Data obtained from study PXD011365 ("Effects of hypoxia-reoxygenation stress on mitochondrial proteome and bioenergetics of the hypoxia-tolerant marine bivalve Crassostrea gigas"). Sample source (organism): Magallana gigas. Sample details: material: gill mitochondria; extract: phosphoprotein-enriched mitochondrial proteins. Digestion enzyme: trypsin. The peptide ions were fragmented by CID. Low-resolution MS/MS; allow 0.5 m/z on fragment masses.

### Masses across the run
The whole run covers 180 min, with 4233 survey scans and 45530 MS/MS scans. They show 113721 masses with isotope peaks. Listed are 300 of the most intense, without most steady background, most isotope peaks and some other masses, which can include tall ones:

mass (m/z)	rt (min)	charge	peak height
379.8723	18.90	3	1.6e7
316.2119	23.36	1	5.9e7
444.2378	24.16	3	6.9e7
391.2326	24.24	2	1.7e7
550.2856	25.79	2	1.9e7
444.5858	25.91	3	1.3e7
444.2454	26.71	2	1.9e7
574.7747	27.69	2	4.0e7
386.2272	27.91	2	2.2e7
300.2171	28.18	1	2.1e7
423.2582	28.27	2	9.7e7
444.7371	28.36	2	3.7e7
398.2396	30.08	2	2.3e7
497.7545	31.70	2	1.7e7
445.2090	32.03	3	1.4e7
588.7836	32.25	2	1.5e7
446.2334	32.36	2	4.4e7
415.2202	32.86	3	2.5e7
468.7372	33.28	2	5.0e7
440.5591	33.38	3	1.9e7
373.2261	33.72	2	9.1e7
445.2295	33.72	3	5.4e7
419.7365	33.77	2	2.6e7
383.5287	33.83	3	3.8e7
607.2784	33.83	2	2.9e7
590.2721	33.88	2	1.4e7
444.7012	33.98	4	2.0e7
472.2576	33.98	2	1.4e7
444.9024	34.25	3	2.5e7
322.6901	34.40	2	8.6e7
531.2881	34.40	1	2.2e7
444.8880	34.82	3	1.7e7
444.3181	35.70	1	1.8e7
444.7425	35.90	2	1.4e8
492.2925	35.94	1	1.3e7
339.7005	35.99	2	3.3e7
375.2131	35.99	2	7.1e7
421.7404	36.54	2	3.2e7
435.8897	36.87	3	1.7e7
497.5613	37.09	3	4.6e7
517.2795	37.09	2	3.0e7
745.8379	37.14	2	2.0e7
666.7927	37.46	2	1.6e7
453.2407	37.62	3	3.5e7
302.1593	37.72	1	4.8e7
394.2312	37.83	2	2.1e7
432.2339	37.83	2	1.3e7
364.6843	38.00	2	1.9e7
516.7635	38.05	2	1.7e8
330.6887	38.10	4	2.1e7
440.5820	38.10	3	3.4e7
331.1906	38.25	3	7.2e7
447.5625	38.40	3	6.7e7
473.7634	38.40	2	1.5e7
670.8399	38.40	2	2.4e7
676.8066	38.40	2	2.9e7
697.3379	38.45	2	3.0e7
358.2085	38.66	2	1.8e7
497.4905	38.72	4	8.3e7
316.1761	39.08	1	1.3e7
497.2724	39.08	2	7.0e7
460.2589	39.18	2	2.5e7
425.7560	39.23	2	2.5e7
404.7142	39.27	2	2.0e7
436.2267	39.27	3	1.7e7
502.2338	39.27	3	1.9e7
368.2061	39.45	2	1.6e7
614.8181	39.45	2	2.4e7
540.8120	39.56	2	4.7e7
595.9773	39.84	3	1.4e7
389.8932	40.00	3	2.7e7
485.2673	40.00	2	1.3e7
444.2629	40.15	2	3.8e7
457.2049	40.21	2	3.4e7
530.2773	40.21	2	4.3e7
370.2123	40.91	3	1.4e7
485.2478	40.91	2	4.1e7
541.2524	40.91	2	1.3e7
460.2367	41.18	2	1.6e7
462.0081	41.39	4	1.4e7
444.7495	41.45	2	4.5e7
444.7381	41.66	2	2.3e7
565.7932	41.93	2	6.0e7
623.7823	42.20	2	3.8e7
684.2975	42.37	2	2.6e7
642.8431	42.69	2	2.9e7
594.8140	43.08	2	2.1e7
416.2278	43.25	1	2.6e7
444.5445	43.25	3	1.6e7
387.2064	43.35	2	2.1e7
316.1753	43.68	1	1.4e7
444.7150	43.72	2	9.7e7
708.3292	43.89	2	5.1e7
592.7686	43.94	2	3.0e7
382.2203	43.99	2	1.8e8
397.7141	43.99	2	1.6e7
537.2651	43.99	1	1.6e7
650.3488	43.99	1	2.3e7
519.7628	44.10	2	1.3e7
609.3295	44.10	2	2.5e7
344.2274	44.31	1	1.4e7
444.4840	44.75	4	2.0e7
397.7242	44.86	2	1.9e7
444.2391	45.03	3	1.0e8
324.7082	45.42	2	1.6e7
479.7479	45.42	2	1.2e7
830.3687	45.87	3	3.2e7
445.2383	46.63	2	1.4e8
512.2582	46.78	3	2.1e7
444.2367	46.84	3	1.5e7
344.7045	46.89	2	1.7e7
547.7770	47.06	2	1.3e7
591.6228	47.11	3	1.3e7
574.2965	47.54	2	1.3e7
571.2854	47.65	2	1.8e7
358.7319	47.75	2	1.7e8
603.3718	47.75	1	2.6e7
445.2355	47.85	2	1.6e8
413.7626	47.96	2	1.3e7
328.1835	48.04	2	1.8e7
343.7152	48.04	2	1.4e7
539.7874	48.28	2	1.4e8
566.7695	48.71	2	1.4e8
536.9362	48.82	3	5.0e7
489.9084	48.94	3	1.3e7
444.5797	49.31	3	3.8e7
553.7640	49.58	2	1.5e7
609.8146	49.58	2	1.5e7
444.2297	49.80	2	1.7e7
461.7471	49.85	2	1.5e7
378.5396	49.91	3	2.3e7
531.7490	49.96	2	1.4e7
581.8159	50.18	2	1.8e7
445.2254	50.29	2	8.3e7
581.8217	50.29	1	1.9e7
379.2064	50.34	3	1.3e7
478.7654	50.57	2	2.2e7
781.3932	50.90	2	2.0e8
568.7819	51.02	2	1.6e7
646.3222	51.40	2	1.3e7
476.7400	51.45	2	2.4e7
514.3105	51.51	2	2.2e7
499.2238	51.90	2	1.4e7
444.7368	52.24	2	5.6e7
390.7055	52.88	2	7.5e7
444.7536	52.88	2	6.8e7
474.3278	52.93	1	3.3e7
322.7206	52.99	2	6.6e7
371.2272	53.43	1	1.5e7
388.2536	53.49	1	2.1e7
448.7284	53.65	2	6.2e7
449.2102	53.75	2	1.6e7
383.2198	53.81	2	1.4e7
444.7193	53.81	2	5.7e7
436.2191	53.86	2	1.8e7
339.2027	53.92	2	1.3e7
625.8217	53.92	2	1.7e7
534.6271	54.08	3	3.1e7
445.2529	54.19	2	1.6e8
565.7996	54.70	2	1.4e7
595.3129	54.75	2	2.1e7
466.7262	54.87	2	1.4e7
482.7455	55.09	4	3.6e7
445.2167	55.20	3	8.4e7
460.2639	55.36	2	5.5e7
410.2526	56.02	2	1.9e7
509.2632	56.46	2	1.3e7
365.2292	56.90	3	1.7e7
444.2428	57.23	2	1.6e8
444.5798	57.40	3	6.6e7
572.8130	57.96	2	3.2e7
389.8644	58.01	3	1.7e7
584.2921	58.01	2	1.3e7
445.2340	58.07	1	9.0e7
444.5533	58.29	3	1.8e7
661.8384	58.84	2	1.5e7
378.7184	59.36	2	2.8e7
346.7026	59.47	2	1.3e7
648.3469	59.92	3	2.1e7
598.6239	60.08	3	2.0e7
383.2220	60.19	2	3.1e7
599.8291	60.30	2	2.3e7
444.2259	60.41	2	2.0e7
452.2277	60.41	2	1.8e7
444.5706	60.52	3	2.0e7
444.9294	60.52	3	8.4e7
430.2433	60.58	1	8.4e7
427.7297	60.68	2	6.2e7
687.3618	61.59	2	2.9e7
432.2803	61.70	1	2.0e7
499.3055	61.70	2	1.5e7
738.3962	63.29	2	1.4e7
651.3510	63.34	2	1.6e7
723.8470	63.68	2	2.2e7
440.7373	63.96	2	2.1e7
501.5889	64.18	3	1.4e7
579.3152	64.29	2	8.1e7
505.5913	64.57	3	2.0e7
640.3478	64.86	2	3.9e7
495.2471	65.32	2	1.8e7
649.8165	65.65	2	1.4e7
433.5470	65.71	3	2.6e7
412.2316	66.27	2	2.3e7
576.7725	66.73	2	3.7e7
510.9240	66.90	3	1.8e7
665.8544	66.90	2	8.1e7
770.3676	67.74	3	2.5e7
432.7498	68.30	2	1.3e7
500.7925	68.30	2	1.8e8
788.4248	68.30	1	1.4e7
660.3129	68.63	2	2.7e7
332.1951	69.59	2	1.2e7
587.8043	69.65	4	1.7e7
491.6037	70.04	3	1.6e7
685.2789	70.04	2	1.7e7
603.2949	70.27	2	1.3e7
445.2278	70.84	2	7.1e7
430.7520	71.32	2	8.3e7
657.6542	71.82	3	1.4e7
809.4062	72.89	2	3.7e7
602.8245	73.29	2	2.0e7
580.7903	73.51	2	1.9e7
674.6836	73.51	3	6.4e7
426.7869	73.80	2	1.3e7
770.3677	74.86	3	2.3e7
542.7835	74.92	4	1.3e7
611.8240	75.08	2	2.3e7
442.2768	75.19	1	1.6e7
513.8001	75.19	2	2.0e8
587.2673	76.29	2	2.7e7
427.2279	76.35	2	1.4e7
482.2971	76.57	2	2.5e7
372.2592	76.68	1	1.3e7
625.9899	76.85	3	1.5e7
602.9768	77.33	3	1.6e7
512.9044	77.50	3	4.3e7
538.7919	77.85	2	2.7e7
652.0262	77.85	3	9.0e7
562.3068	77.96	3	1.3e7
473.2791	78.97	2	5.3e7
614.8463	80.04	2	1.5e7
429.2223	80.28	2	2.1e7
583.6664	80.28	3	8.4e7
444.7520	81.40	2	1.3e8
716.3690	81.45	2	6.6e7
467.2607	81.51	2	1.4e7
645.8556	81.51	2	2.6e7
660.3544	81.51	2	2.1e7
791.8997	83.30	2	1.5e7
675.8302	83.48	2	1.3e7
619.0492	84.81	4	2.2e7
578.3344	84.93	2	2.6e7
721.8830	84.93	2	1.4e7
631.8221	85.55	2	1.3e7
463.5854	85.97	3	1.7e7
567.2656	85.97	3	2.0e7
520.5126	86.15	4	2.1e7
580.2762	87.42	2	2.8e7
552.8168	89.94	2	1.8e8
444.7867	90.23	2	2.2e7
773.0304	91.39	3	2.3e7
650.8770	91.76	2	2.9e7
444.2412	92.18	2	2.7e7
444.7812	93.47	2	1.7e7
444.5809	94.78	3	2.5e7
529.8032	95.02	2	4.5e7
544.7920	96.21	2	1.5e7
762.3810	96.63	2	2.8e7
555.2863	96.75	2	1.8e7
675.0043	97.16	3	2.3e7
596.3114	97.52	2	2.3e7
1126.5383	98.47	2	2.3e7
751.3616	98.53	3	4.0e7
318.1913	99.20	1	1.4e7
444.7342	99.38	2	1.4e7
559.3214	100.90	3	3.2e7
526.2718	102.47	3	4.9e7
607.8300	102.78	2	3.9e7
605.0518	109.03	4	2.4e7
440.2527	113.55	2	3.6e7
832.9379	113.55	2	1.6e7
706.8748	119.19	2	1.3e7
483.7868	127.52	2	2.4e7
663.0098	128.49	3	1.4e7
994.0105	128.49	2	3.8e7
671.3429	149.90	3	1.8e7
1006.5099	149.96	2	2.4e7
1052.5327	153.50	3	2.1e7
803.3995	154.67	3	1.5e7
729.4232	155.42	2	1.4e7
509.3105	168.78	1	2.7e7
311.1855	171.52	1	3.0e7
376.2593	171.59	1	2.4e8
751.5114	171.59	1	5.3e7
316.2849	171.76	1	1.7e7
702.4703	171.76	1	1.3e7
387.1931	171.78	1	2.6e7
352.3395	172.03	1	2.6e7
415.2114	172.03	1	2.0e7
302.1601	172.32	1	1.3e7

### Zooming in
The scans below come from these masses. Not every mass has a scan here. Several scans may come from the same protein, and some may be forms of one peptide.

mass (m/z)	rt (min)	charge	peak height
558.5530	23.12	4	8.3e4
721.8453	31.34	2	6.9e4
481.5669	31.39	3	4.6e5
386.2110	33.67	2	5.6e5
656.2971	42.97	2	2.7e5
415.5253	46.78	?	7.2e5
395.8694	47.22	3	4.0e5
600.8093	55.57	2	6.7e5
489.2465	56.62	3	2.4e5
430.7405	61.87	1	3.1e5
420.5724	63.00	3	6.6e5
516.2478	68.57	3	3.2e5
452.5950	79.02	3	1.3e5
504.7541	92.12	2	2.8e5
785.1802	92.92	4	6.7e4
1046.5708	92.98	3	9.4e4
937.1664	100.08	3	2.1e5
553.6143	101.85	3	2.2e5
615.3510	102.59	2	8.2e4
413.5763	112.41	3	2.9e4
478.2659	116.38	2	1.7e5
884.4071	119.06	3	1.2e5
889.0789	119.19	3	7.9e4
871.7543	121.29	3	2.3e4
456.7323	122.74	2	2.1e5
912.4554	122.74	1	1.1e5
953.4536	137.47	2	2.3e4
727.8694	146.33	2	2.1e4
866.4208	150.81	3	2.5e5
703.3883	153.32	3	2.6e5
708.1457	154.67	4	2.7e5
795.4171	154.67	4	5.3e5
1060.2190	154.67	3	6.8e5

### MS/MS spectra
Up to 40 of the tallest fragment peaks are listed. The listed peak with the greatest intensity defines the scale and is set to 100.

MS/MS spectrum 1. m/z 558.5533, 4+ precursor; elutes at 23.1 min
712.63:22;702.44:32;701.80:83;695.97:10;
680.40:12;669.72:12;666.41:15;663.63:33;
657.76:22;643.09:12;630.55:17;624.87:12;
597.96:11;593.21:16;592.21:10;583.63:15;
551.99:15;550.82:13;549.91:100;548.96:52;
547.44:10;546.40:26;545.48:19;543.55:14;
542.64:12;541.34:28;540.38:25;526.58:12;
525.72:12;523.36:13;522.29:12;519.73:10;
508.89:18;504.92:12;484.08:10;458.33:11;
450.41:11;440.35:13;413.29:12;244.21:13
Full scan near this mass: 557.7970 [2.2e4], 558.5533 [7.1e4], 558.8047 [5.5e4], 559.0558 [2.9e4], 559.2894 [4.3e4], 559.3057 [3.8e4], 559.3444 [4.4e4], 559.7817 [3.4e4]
Ions assigned:
- 244.21: y2 +PK
- 440.35: y4 +PV
- 666.41: y6 +PE
- 540.38: y10++
- 712.63: y13++ +SEQ
- 701.80: y19+++
- 680.40: b6
- 663.63: b18+++
Hits:
* KPEEPVKSEQKPSTPEPVPK [0.99]
From: Serine/threonine-protein kinase 10 (CGI_10009786, K1PC81, Magallana gigas)

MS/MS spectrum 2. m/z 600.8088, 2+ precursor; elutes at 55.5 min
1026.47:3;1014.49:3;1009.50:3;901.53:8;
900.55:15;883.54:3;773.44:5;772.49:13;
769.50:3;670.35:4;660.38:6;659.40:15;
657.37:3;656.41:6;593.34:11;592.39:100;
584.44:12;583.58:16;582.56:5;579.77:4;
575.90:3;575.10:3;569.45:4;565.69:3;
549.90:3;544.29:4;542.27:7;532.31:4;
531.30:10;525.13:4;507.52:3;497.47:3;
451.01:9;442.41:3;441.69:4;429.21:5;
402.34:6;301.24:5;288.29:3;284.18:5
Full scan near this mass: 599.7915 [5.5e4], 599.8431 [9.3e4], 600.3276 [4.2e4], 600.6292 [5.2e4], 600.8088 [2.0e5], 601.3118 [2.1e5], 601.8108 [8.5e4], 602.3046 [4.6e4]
Ions assigned:
- 288.29: y2 +IR
- 402.34: y3 +N
- 531.30: y4 +E
- 659.40: y5 +Q
- 772.49: y6 +L
- 900.55: y7 +Q
- 451.01: y7++
- 1014.49: y8 +N
- 301.24: b2 +WN
- 429.21: b3 +Q
- 542.27: b4 +L
- 670.35: b5 +Q
- 1026.47: b8 +ENI
- 883.54: y7-NH3
- 284.18: b2-NH3
- 1009.50: b8-NH3
- 532.31: y4 isotope
- 660.38: y5 isotope
- 773.44: y6 isotope
- 901.53: y7 isotope
Hits:
* WNQLQENIR [0.99]
From: Scavenger receptor class F member 2 (A0A8W8MCI1, Magallana gigas)

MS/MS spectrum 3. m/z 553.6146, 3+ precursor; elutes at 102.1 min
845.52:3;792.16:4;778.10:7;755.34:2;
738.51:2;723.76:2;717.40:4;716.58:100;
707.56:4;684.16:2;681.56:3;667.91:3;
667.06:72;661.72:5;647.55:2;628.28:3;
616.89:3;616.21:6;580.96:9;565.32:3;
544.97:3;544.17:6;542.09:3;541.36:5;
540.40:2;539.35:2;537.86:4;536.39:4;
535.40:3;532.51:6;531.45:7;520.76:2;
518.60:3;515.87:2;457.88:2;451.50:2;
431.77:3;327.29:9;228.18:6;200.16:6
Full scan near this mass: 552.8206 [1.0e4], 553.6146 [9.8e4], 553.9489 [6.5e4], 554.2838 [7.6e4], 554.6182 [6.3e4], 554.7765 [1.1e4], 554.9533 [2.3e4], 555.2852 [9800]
Ions assigned:
- 565.32: y4
- 457.88: y7++ +PDH
- 531.45: y8++ +F
- 580.96: y9++ +V
- 667.06: y11++ +TA
- 716.58: y12++ +V
- 228.18: b2 +NL
- 327.29: b3 +V
- 200.16: a2
Hits:
* NLVTAVFPDHDFQR [0.99]
From: ACB domain-containing protein (A0A8W8JWQ8, Magallana gigas)

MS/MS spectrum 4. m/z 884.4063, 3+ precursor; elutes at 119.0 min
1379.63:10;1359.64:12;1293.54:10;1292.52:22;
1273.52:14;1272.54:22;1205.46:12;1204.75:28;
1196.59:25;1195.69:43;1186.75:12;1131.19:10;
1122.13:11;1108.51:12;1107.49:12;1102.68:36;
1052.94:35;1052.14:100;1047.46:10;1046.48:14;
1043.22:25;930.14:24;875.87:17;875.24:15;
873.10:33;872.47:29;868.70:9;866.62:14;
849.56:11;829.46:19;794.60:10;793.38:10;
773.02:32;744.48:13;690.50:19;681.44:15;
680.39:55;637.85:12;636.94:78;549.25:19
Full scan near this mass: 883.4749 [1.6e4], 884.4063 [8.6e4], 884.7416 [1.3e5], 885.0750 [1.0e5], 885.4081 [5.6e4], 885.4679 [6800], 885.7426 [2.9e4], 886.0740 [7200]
Ions assigned:
- 1046.48: y9
- 1272.54: y11 +PE
- 636.94: y11++
- 1359.64: y12 +S
- 680.39: y12++
- 744.48: y13++ +Q
- 773.02: y14++ +G
- 930.14: y17++ +SNL
- 1052.14: y19++ +PF
- 1102.68: y20++ +T
- 549.25: b5
- 793.38: b7 +PF
- 1107.49: b10 +SNL
- 1292.52: b12 +GQ
- 1379.63: b13 +S
- 690.50: b13++
- 1131.19: b21++
- 1204.75: b22++ +F
- 794.60: b15-H2O++
- 1122.13: b21-H2O++
- 1195.69: b22-H2O++
- 829.46: y7 or y15++
- 1047.46: y9 isotope
- 1273.52: y11 isotope
- 1293.54: b12 isotope
Hits:
* ATFQTPFSNLGQSPEGC[Carbamidomethyl]SSYTFPK [0.90]
From: ACB domain-containing protein (A0A8W8JWQ8, Magallana gigas)

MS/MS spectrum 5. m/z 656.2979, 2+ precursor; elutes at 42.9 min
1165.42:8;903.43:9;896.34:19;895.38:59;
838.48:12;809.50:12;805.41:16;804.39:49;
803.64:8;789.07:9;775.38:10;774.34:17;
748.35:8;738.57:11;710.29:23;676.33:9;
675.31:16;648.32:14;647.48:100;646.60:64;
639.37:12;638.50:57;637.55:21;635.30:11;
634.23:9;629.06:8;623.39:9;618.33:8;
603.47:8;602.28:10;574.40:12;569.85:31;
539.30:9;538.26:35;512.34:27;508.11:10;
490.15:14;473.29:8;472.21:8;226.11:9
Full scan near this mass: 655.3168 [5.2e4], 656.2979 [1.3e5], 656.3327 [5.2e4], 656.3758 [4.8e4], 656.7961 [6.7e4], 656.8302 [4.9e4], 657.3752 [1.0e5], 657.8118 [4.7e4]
Ions assigned:
- 538.26: y4
- 710.29: y6 +GD
- 838.48: y7 +Q
- 895.38: y8 +G
- 512.34: y9++ +K
- 569.85: y10++ +D
- 602.28: b5
- 774.34: b7 +GD
- 1165.42: b10 +YVE
- 635.30: y5-H2O
- 647.48: p-H2O++
- 539.30: y4 isotope
- 775.38: b7 isotope
- 896.34: y8 isotope
Hits:
* [Acetyl]-MDKGQGDYVEK [0.99]
From: CARD domain-containing protein (A0A8W8LDB1, Magallana gigas)

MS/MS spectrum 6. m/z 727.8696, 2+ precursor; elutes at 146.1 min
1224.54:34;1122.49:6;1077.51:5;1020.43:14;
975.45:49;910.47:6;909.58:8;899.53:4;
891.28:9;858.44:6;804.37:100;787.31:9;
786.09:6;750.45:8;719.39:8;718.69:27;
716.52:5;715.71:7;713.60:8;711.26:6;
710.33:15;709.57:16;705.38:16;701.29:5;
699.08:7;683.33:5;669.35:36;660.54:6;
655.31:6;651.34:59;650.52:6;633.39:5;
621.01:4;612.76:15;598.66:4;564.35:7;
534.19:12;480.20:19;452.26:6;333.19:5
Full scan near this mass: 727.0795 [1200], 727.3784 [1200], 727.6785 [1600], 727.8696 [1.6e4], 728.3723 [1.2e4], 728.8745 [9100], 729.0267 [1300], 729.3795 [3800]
Ions assigned:
- 564.35: y5
- 651.34: y6 +S
- 750.45: y7 +V
- 975.45: y9 +PQ
- 1122.49: y10 +F
- 333.19: b3 +FGQ
- 480.20: b4 +F
- 705.38: b6 +PQ
- 804.37: b7 +V
- 891.28: b8 +S
- 1020.43: b9 +E
- 1077.51: b10 +G
- 1224.54: b11 +F
- 633.39: y6-H2O
- 787.31: b7-NH3
- 452.26: a4
- 718.69: p-H2O++
Hits:
* FGQFPQVSEGFLV [0.99]
From: receptor protein-tyrosine kinase (CGI_10023292, K1QIZ1, Magallana gigas)

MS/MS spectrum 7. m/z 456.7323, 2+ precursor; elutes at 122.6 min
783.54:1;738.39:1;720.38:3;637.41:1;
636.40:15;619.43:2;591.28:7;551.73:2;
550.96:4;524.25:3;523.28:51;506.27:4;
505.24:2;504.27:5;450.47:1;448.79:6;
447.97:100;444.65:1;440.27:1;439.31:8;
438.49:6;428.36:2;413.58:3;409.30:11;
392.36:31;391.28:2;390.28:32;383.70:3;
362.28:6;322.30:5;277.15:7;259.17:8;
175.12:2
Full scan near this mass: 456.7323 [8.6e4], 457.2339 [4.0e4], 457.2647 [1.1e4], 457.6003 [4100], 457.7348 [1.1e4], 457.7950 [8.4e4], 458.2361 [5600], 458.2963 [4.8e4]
Ions assigned:
- 175.12: y1 +R
- 322.30: y2 +F
- 409.30: y3 +S
- 523.28: y4 +N
- 636.40: y5 +L
- 392.36: y6++ +F
- 277.15: b2 +[Acetyl]-SF
- 390.28: b3 +L
- 504.27: b4 +N
- 591.28: b5 +S
- 738.39: b6 +F
- 506.27: y4-NH3
- 619.43: y5-NH3
- 259.17: b2-H2O
- 720.38: b6-H2O
- 362.28: a3
- 447.97: p-H2O++
- 524.25: y4 isotope
- 637.41: y5 isotope
Hits:
* [Acetyl]-SFLNSFR [0.99]
From: Serine/threonine-protein kinase 10 (CGI_10009786, K1PC81, Magallana gigas)

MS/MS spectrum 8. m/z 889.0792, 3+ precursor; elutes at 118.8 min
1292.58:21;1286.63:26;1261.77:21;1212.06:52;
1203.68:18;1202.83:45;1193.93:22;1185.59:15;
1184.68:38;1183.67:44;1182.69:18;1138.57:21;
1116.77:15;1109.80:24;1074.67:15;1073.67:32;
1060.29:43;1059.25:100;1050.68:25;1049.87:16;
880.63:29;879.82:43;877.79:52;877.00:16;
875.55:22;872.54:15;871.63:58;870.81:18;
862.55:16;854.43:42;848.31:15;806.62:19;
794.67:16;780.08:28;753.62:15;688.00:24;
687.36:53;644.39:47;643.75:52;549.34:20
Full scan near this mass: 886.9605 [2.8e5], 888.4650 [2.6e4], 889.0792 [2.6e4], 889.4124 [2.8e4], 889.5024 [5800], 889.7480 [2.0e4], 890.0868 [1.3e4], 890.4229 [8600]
Ions assigned:
- 1286.63: y11
- 643.75: y11++
- 687.36: y12++ +S
- 780.08: y14++ +GQ
- 1059.25: y19++
- 1109.80: y20++ +T
- 549.34: b5
- 1292.58: b12
- 862.55: b8-H2O
- 794.67: b15-H2O++
- 1202.83: b22-H2O++
Hits:
* ATFQTPFSNLGQSPEGC[Propionamide]SSYTFPK [0.35]
From: ACB domain-containing protein (A0A8W8JWQ8, Magallana gigas), if the peptide is right

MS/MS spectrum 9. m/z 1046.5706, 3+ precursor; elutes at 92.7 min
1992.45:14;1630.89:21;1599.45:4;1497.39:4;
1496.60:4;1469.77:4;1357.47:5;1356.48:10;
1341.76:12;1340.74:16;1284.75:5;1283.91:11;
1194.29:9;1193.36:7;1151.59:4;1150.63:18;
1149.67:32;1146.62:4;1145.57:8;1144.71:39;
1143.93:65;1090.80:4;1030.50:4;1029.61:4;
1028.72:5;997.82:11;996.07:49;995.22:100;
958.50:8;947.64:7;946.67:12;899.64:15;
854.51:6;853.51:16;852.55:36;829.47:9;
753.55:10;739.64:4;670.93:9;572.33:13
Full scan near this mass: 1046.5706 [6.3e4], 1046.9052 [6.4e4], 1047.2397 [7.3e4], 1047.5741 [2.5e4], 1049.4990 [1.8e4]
Ions assigned:
- 572.33: y6
- 829.47: y8 +EQ
- 958.50: y9 +E
- 1340.74: y13
- 670.93: y13++
- 1469.77: y14 +E
- 946.67: y18++
- 995.22: y19++ +P
- 1143.93: y22++ +PVT
- 1193.36: y23++ +V
- 753.55: b7
- 852.55: b8 +V
- 1149.67: b11 +PVT
- 899.64: b17++
- 997.82: b19++ +PV
- 1090.80: b21++ +VS
- 1283.91: b24++ +EEQ
- 1496.60: b29++
- 853.51: b8 isotope
- 1150.63: b11 isotope
- 1341.76: y13 isotope
Hits:
* ISKVPEVVPVTPPPVEEPVVSEEQPATGVK [0.90]
From: Mitochondrial proton/calcium exchanger protein (A0A8W8IU57, Magallana gigas)

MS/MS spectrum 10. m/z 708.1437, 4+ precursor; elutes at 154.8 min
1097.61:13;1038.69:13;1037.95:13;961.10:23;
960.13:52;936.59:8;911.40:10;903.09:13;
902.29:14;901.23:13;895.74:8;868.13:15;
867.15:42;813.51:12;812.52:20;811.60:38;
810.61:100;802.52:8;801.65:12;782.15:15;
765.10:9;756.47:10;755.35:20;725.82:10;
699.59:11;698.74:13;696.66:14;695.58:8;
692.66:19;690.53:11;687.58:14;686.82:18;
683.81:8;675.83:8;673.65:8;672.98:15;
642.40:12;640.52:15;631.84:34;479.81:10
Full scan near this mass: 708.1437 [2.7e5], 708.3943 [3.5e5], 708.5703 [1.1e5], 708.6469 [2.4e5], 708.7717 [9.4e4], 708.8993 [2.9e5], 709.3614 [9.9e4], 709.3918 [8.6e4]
Ions assigned: -
Hits: unassigned

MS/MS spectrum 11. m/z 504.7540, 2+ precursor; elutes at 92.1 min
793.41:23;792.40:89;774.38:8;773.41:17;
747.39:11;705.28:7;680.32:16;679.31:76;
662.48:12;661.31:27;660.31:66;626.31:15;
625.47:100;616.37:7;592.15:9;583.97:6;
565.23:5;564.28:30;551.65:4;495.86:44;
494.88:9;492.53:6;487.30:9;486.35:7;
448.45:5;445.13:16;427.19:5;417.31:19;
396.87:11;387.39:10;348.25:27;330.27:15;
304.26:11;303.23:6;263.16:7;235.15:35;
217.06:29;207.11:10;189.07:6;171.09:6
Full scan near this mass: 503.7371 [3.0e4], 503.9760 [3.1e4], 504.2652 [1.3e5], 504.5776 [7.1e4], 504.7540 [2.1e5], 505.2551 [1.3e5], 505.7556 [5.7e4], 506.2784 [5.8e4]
Ions assigned:
- 304.26: y2 +ER
- 417.31: y3 +L
- 564.28: y4 +F
- 679.31: y5 +D
- 792.40: y6 +I
- 396.87: y6++
- 217.06: b2 +TD
- 330.27: b3 +I
- 445.13: b4 +D
- 592.15: b5 +F
- 705.28: b6 +L
- 427.19: b4-H2O
- 189.07: a2
- 495.86: p-H2O++
- 565.23: y4 isotope
- 680.32: y5 isotope
- 793.41: y6 isotope
Hits:
* TDIDFLER [0.99]
From: CARD domain-containing protein (A0A8W8LDB1, Magallana gigas)

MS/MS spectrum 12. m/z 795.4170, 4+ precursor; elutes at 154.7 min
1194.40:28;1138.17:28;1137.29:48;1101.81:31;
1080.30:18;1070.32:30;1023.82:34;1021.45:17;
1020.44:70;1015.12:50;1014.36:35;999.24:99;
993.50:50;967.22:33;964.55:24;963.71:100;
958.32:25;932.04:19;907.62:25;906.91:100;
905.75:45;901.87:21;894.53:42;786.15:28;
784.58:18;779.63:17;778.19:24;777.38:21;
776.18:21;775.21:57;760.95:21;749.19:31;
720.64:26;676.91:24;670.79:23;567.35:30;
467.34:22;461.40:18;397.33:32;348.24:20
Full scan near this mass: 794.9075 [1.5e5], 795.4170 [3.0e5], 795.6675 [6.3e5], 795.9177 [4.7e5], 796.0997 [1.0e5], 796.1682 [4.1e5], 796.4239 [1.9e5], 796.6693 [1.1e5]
Ions assigned:
- 567.35: y5
- 397.33: y7++ +PE
- 1020.44: y9 +NL
- 906.91: y24+++
- 999.24: y26+++ +YL
- 348.24: b3 +ALY
- 461.40: b4 +L
- 967.22: b17++
- 1023.82: b18++ +I
- 1080.30: b19++ +I
- 1137.29: b20++ +N
- 786.15: b14-H2O++
- 958.32: b17-H2O++
- 1021.45: y9 isotope
Hits:
* ALYLPETLSTEEQLKESIINLPETMTSK [0.90]
From: Mitochondrial proton/calcium exchanger protein (A0A8W8IU57, Magallana gigas)

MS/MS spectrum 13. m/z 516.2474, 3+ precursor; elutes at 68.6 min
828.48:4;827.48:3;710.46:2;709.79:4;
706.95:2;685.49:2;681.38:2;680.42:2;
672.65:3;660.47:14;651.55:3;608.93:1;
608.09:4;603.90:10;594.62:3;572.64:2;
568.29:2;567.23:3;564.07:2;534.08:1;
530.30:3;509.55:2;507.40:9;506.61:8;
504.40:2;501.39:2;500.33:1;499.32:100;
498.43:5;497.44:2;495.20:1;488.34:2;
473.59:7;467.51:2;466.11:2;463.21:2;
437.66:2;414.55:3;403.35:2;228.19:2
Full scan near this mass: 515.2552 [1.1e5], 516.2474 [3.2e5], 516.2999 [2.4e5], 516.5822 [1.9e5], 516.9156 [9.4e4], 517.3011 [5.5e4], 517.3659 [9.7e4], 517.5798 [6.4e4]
Ions assigned:
- 403.35: y3 +VER
- 530.30: y9++
- 603.90: y10++ +F
- 660.47: y11++ +I
- 709.79: y12++ +V
- 228.19: b3 +GAV
- 507.40: b10++
Hits:
* GAVIFGHDDTMVER [0.95]
From: CARD domain-containing protein (A0A8W8LDB1, Magallana gigas)

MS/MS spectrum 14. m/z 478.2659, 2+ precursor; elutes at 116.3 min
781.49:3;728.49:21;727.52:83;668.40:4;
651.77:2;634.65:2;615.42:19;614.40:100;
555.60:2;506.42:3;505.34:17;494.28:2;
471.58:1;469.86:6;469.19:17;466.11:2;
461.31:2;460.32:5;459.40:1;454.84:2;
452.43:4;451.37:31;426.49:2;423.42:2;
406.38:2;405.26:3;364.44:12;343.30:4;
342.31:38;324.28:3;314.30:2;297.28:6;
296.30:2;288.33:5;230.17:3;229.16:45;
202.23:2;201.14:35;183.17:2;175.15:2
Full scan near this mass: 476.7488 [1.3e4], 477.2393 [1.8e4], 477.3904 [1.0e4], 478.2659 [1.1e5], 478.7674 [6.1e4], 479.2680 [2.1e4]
Ions assigned:
- 175.15: y1 +R
- 288.33: y2 +L
- 451.37: y3 +Y
- 614.40: y4 +Y
- 727.52: y5 +L
- 364.44: y5++
- 229.16: b2 +DL
- 342.31: b3 +L
- 505.34: b4 +Y
- 668.40: b5 +Y
- 781.49: b6 +L
- 324.28: b3-H2O
- 201.14: a2
- 314.30: a3
- 469.19: p-H2O++
- 452.43: y3 isotope
- 506.42: b4 isotope
- 615.42: y4 isotope
- 728.49: y5 isotope
Hits:
* DLLYYLR [0.99]
From: CARD domain-containing protein (A0A8W8LDB1, Magallana gigas)

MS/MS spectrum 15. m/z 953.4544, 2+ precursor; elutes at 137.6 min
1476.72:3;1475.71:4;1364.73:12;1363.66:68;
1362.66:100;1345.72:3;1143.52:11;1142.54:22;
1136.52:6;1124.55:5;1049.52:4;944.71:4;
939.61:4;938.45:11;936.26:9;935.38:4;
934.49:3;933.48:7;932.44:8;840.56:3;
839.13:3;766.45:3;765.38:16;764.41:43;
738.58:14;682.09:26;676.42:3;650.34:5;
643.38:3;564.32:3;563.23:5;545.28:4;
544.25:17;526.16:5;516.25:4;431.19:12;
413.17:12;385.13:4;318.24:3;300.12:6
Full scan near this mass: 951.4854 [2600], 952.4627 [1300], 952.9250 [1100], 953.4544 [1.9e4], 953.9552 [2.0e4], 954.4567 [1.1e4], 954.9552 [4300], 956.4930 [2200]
Ions assigned:
- 764.41: y7
- 1049.52: y9 +VW
- 1136.52: y10 +S
- 1362.66: y12 +PE
- 682.09: y12++
- 1475.71: y13 +I
- 738.58: y13++
- 318.24: b3 +DDS
- 431.19: b4 +I
- 544.25: b5 +I
- 1142.54: b10
- 650.34: y6-NH3
- 932.44: y8-H2O
- 1345.72: y12-NH3
- 300.12: b3-H2O
- 413.17: b4-H2O
- 526.16: b5-H2O
- 938.45: b9-H2O
- 1124.55: b10-H2O
- 516.25: a5
- 545.28: b5 isotope
- 765.38: y7 isotope
- 939.61: b9-H2O isotope
- 1143.52: b10 isotope
- 1363.66: y12 isotope
- 1476.72: y13 isotope
Hits:
* DDSIIPESVWPNSGFSR [0.90]
From: CARD domain-containing protein (A0A8W8LDB1, Magallana gigas)

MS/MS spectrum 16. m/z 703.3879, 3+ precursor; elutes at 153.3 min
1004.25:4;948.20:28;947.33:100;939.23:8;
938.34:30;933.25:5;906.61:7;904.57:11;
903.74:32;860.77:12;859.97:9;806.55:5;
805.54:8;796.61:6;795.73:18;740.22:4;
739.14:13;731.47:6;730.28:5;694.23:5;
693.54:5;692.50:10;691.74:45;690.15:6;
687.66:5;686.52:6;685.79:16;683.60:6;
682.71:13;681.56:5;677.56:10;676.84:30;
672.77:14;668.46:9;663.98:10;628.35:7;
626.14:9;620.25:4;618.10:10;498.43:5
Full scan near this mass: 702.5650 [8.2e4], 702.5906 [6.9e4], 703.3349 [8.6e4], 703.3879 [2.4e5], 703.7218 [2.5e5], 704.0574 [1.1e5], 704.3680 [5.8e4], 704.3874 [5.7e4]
Ions assigned:
- 805.54: y7
- 906.61: y8 +T
- 618.10: y11++ +SLK
- 682.71: y12++ +E
- 739.14: y13++ +L
- 795.73: y14++ +L
- 859.97: y15++ +E
- 903.74: y16++ +S
- 947.33: y17++ +S
- 1004.25: y18++ +N
- 691.74: b13-H2O++
- 806.55: y7 isotope
Hits:
* TNSSELLESLKTPTSLLFK [0.99]
From: CARD domain-containing protein (A0A8W8LDB1, Magallana gigas)

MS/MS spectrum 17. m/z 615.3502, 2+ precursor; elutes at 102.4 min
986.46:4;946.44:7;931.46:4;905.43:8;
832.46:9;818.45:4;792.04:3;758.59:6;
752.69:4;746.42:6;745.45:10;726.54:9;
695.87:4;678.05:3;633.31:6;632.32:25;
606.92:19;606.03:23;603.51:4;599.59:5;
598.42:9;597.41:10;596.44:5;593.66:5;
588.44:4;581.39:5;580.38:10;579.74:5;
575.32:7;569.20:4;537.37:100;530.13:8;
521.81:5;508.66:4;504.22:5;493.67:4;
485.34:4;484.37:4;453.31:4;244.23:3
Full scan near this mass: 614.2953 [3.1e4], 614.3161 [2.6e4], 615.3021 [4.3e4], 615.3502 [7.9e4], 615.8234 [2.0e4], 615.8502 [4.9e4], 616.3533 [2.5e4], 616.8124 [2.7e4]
Ions assigned:
- 244.23: y2 +PK
- 575.32: y5 +PFS
- 632.32: y6 +G
- 745.45: y7 +L
- 832.46: y8 +S
- 946.44: y9 +N
- 986.46: b10
- 580.38: b6-H2O
- 606.03: p-H2O++
- 633.31: y6 isotope
- 746.42: y7 isotope
Hits:
* LGLNSLGPFSPK [0.99]
From: Formimidoyltransferase-cyclodeaminase (A0A8W8MBV9, Magallana gigas)

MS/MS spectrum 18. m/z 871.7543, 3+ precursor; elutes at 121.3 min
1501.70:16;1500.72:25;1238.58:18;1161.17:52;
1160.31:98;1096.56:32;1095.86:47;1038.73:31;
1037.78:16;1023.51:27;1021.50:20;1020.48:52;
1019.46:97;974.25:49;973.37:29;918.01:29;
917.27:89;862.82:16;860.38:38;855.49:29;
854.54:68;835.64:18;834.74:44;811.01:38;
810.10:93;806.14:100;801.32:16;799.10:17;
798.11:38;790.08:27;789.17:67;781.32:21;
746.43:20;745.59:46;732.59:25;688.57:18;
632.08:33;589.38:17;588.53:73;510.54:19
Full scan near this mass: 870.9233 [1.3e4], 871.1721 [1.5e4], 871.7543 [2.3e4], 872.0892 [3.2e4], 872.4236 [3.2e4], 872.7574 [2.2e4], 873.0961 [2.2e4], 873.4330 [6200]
Ions assigned:
- 1019.46: y8
- 510.54: y8++
- 588.53: y9++ +R
- 632.08: y10++ +S
- 688.57: y11++ +L
- 745.59: y12++ +N
- 810.10: y13++ +E
- 917.27: y15++ +TL
- 973.37: y16++ +L
- 1037.78: y17++ +E
- 1095.86: y18++ +D
- 1160.31: y19++ +E
- 781.32: b6
- 1238.58: b10
- 798.11: b13++ +LSR
- 801.32: y13-H2O++ or y13-NH3++
- 1020.48: y8 isotope
Hits:
* FFEDELTLENLSRPQLQAM[Oxidation]C[Carbamidomethyl]R [0.98]
From: Mitochondrial proton/calcium exchanger protein (A0A8W8IU57, Magallana gigas)

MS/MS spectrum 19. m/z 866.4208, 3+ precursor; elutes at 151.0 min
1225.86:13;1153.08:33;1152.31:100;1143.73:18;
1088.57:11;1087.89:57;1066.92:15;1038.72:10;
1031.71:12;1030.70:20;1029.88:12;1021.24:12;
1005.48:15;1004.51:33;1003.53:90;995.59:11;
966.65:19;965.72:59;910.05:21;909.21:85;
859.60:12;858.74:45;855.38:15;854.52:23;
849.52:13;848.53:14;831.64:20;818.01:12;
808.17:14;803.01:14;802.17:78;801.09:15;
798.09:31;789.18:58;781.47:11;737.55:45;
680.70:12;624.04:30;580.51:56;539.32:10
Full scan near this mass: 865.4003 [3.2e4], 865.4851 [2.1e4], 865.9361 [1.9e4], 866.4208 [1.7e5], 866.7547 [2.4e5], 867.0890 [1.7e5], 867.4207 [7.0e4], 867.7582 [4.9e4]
Relative to scan 18, this peptide measures about 16.00 Da lighter. Shared peaks include scan 18's b6 and b13++. Shifted by that mass, divided by the ion's charge: scan 18's y8 to 1003.53, y9++ to 580.51, y10++ to 624.04, y11++ to 680.70, y12++ to 737.55.
Ions assigned:
- 1003.53: y8
- 580.51: y9++ +R
- 624.04: y10++ +S
- 680.70: y11++ +L
- 737.55: y12++ +N
- 802.17: y13++ +E
- 858.74: y14++ +L
- 909.21: y15++ +T
- 965.72: y16++ +L
- 1029.88: y17++ +E
- 1087.89: y18++ +D
- 1152.31: y19++ +E
- 1225.86: y20++ +F
- 539.32: b4
- 781.47: b6 +EL
- 995.59: b8 +TL
- 798.09: b13++
- 1066.92: b18++
- 1004.51: y8 isotope
Hits:
* FFEDELTLENLSRPQLQAMC[Carbamidomethyl]R [0.99]
From: Mitochondrial proton/calcium exchanger protein (A0A8W8IU57, Magallana gigas)

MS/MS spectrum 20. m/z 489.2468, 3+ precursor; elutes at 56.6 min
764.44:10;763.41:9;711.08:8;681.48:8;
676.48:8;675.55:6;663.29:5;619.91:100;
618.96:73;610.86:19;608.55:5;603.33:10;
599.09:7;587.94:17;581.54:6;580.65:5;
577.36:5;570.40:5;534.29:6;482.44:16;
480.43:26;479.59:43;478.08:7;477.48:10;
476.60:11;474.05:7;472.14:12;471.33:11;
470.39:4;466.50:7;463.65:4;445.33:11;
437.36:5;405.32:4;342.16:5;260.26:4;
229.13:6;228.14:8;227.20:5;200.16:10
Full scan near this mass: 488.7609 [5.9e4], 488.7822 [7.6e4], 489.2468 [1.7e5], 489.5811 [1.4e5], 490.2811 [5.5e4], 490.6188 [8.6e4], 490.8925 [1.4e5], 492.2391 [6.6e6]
Ions assigned:
- 405.32: y3 +TER
- 534.29: y4 +E
- 663.29: y5 +E
- 445.33: y7++ +PE
- 570.40: y9++ +HI
- 619.91: y10++ +V
- 676.48: y11++ +L
- 228.14: b2 +NL
- 577.36: b5 +VHI
- 610.86: y10-H2O++
- 200.16: a2
Hits:
* NLVHIPEEETER [0.99]
From: Scavenger receptor class F member 2 (A0A8W8MCI1, Magallana gigas)

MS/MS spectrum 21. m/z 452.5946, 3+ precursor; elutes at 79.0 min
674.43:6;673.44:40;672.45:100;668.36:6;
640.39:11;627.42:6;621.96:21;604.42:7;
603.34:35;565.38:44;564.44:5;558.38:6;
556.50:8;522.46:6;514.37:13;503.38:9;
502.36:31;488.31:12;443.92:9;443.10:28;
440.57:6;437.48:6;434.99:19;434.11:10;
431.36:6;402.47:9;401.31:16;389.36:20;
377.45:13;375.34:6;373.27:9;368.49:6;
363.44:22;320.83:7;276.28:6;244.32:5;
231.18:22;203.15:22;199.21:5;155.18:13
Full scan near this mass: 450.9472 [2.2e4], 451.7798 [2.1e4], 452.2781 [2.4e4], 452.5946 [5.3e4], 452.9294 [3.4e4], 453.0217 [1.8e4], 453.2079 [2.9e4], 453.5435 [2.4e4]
Ions assigned:
- 244.32: y2 +PK
- 375.34: y3 +M
- 488.31: y4 +L
- 603.34: y5 +D
- 565.38: y9++
- 621.96: y10++ +L
- 640.39: b5
- 320.83: b5++
- 434.99: b7++ +LD
- 199.21: a2
- 377.45: b6++ or y9+++
- 604.42: y5 isotope
Hits:
* LLRQELDLMPK [0.99]
From: Serine/threonine-protein kinase 10 (CGI_10009786, K1PC81, Magallana gigas)

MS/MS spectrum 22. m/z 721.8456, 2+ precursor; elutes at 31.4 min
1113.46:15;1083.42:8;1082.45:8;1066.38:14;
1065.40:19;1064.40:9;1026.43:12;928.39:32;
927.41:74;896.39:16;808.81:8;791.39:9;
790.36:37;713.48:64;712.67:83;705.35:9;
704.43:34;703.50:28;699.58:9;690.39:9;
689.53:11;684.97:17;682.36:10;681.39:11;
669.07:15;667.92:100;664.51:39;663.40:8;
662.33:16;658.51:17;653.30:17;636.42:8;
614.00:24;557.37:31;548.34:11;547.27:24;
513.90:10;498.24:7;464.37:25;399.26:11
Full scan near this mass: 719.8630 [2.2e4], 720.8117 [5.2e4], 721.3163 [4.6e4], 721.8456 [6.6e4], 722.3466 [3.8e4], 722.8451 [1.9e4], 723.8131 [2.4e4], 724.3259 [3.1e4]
Ions assigned:
- 547.27: y5
- 662.33: y6 +D
- 790.36: y7 +Q
- 927.41: y8 +H
- 464.37: y8++
- 1026.43: y9 +V
- 513.90: y9++
- 1113.46: y10 +S
- 557.37: y10++
- 614.00: y11++ +I
- 664.51: y12++ +T
- 653.30: b6
- 896.39: b8 +QD
- 399.26: b4-H2O
- 498.24: b5-H2O
- 636.42: b6-NH3
- 712.67: p-H2O++
- 548.34: y5 isotope
- 663.40: y6 isotope
- 791.39: y7 isotope
- 928.39: y8 isotope
Hits:
* DTISVHQDAETAR [0.99]
From: CARD domain-containing protein (A0A8W8LDB1, Magallana gigas)

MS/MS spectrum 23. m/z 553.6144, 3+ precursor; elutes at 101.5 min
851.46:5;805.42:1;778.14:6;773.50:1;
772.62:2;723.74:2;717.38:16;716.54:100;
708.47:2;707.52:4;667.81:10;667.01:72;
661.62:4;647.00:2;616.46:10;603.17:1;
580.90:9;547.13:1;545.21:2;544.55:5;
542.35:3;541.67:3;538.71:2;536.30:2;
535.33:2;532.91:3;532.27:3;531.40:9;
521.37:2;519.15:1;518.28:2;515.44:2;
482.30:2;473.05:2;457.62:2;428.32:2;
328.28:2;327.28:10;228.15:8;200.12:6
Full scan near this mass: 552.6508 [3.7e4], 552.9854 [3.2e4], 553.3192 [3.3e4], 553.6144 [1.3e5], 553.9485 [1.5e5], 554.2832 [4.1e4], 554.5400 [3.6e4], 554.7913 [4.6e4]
Same precursor as scan 3. Shared peaks include scan 3's b2, b3, y8++, y9++, y11++ and y12++.
Ions assigned:
- 531.40: y8++
- 580.90: y9++ +V
- 616.46: y10++ +A
- 667.01: y11++ +T
- 716.54: y12++ +V
- 228.15: b2 +NL
- 327.28: b3 +V
- 707.52: y12-H2O++
- 200.12: a2
Hits:
* NLVTAVFPDHDFQR [0.99]
From: ACB domain-containing protein (A0A8W8JWQ8, Magallana gigas)

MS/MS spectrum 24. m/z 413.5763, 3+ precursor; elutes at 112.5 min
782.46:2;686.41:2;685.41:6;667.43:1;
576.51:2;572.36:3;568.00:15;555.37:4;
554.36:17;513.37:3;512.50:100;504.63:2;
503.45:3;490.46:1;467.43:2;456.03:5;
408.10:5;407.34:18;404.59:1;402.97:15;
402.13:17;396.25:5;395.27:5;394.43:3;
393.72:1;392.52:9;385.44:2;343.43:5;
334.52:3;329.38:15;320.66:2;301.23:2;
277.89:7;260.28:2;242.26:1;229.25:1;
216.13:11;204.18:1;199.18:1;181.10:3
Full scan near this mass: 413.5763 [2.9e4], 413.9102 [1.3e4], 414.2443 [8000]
Ions assigned:
- 260.28: y2 +LK
- 407.34: y3 +F
- 554.36: y4 +F
- 782.46: y6 +DL
- 456.03: y7++ +K
- 512.50: y8++ +L
- 576.51: y9++ +Q
- 216.13: b2 +SQ
- 329.38: b3 +L
- 572.36: b5 +KD
- 685.41: b6 +L
- 343.43: b6++
- 503.45: y8-H2O++
- 555.37: y4 isotope
- 686.41: b6 isotope
Hits:
* SQLKDLFFLK [0.99]
From: Serine/threonine-protein kinase 10 (CGI_10009786, K1PC81, Magallana gigas)

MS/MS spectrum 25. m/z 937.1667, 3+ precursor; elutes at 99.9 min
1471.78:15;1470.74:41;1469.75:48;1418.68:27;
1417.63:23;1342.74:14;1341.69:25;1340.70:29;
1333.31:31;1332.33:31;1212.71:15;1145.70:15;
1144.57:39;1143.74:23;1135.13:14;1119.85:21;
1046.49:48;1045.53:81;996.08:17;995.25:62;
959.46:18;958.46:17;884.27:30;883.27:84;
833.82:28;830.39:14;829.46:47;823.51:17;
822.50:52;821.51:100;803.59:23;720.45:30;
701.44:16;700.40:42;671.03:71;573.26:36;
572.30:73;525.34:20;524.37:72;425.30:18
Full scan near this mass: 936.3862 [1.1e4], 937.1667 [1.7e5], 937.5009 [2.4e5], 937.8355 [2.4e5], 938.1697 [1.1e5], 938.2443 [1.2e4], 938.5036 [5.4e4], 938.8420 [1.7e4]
Against scan 9, this peptide measures about 328.21 Da lighter. Shared peaks include that scan's y6, y8, y9, y19++ and y22++. Moved by the same mass, divided by the ion's charge: that scan's b7 to 425.30 (b4 here), b8 to 524.37 (b5 here), b11 to 821.51 (b8 here), b19++ to 833.82 (b16++ here), b24++ to 1119.85 (b21++ here).
Ions assigned:
- 572.30: y6
- 700.40: y7 +Q
- 829.46: y8 +E
- 958.46: y9 +E
- 1045.53: y10 +S
- 1144.57: y11 +V
- 995.25: y19++
- 1143.74: y22++ +PVT
- 425.30: b4
- 524.37: b5 +V
- 720.45: b7 +PV
- 821.51: b8 +T
- 833.82: b16++
- 883.27: b17++ +V
- 1119.85: b21++
- 1332.33: b26++
- 671.03: y13++ or b13++
- 1340.70: y13 or b13
- 1469.75: y14 or b14
- 525.34: b5 isotope
- 573.26: y6 isotope
- 701.44: y7 isotope
- 822.50: b8 isotope
- 830.39: y8 isotope
- 1046.49: y10 isotope
- 1145.70: y11 isotope
Hits:
* VPEVVPVTPPPVEEPVVSEEQPATGVK [0.90]
From: Mitochondrial proton/calcium exchanger protein (A0A8W8IU57, Magallana gigas)

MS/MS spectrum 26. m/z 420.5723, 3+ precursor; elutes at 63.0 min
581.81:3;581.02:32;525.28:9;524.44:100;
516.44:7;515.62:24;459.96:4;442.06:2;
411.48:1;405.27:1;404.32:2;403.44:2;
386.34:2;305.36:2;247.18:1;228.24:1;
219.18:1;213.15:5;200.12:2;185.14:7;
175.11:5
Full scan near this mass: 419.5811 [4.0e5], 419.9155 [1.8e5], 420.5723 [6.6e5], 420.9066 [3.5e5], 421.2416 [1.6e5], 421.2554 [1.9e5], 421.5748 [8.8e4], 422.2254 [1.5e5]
Ions assigned:
- 459.96: y8++
- 524.44: y9++ +E
- 581.02: y10++ +I
- 213.15: b2 +VI
- 185.14: a2
- 515.62: y9-H2O++ or y9-NH3++
Hits:
* VIELLGKDNMK [0.90]
From: Mitochondrial proton/calcium exchanger protein (A0A8W8IU57, Magallana gigas)

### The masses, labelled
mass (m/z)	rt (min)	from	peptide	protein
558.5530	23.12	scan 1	KPEEPVKSEQKPSTPEPVPK	Serine/threonine-protein kinase 10 (K1PC81)
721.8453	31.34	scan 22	DTISVHQDAETAR	CARD domain-containing protein (A0A8W8LDB1)
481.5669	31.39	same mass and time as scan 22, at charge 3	DTISVHQDAETAR	CARD domain-containing protein (A0A8W8LDB1)
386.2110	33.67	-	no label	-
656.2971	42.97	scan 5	[Acetyl]-MDKGQGDYVEK	CARD domain-containing protein (A0A8W8LDB1)
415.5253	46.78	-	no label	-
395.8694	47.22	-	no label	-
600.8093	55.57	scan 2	WNQLQENIR	Scavenger receptor class F member 2 (A0A8W8MCI1)
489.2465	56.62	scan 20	NLVHIPEEETER	Scavenger receptor class F member 2 (A0A8W8MCI1)
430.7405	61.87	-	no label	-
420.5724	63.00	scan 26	VIELLGKDNMK	Mitochondrial proton/calcium exchanger protein (A0A8W8IU57)
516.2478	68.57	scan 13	GAVIFGHDDTMVER	CARD domain-containing protein (A0A8W8LDB1)
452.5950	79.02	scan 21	LLRQELDLMPK	Serine/threonine-protein kinase 10 (K1PC81)
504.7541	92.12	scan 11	TDIDFLER	CARD domain-containing protein (A0A8W8LDB1)
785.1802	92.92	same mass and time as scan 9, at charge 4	ISKVPEVVPVTPPPVEEPVVSEEQPATGVK	Mitochondrial proton/calcium exchanger protein (A0A8W8IU57)
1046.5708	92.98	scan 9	ISKVPEVVPVTPPPVEEPVVSEEQPATGVK	Mitochondrial proton/calcium exchanger protein (A0A8W8IU57)
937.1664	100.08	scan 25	VPEVVPVTPPPVEEPVVSEEQPATGVK	Mitochondrial proton/calcium exchanger protein (A0A8W8IU57)
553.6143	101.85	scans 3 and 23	NLVTAVFPDHDFQR	ACB domain-containing protein (A0A8W8JWQ8)
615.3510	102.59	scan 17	LGLNSLGPFSPK	Formimidoyltransferase-cyclodeaminase (A0A8W8MBV9)
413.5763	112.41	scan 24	SQLKDLFFLK	Serine/threonine-protein kinase 10 (K1PC81)
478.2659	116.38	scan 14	DLLYYLR	CARD domain-containing protein (A0A8W8LDB1)
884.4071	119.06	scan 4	ATFQTPFSNLGQSPEGC[Carbamidomethyl]SSYTFPK	ACB domain-containing protein (A0A8W8JWQ8)
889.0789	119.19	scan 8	ATFQTPFSNLGQSPEGC[Propionamide]SSYTFPK (only a guess)	ACB domain-containing protein (A0A8W8JWQ8), if the peptide is right
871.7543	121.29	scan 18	FFEDELTLENLSRPQLQAM[Oxidation]C[Carbamidomethyl]R	Mitochondrial proton/calcium exchanger protein (A0A8W8IU57)
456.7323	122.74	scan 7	[Acetyl]-SFLNSFR	Serine/threonine-protein kinase 10 (K1PC81)
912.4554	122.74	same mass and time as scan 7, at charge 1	[Acetyl]-SFLNSFR	Serine/threonine-protein kinase 10 (K1PC81)
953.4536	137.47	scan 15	DDSIIPESVWPNSGFSR	CARD domain-containing protein (A0A8W8LDB1)
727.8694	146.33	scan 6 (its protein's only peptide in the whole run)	FGQFPQVSEGFLV	receptor protein-tyrosine kinase (K1QIZ1) (rests on one peptide)
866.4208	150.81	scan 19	FFEDELTLENLSRPQLQAMC[Carbamidomethyl]R	Mitochondrial proton/calcium exchanger protein (A0A8W8IU57)
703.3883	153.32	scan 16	TNSSELLESLKTPTSLLFK	CARD domain-containing protein (A0A8W8LDB1)
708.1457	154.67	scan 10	no label	-
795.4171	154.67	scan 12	ALYLPETLSTEEQLKESIINLPETMTSK	Mitochondrial proton/calcium exchanger protein (A0A8W8IU57)
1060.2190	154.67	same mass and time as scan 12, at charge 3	ALYLPETLSTEEQLKESIINLPETMTSK	Mitochondrial proton/calcium exchanger protein (A0A8W8IU57)

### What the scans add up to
- Scans 1, 7, 21 and 24: 4 peptides of Serine/threonine-protein kinase 10 (CGI_10009786, K1PC81, Magallana gigas). These scans cover residues 2-8, 371-390, 918-928 and 1015-1024 of its 1300 residues.
- Scans 2 and 20: 2 peptides of Scavenger receptor class F member 2 (A0A8W8MCI1, Magallana gigas). These scans cover residues 151-162 and 166-174 of its 246 residues.
- Scans 3, 4 and 23: 2 peptides of ACB domain-containing protein (A0A8W8JWQ8, Magallana gigas). These scans cover residues 263-286 and 312-325 of its 392 residues. Scan 8 may belong here too.
- Scans 5, 11, 13, 14, 15, 16 and 22: 7 peptides of CARD domain-containing protein (A0A8W8LDB1, Magallana gigas). These scans cover residues 1-11, 258-264, 675-687, 714-730, 919-937, 1293-1306 and 1440-1447 of its 1449 residues.
- Scans 9, 12, 18, 19, 25 and 26: 5 peptides of Mitochondrial proton/calcium exchanger protein (A0A8W8IU57, Magallana gigas). These scans cover residues 316-336, 425-452, 474-503 and 803-813 of its 879 residues.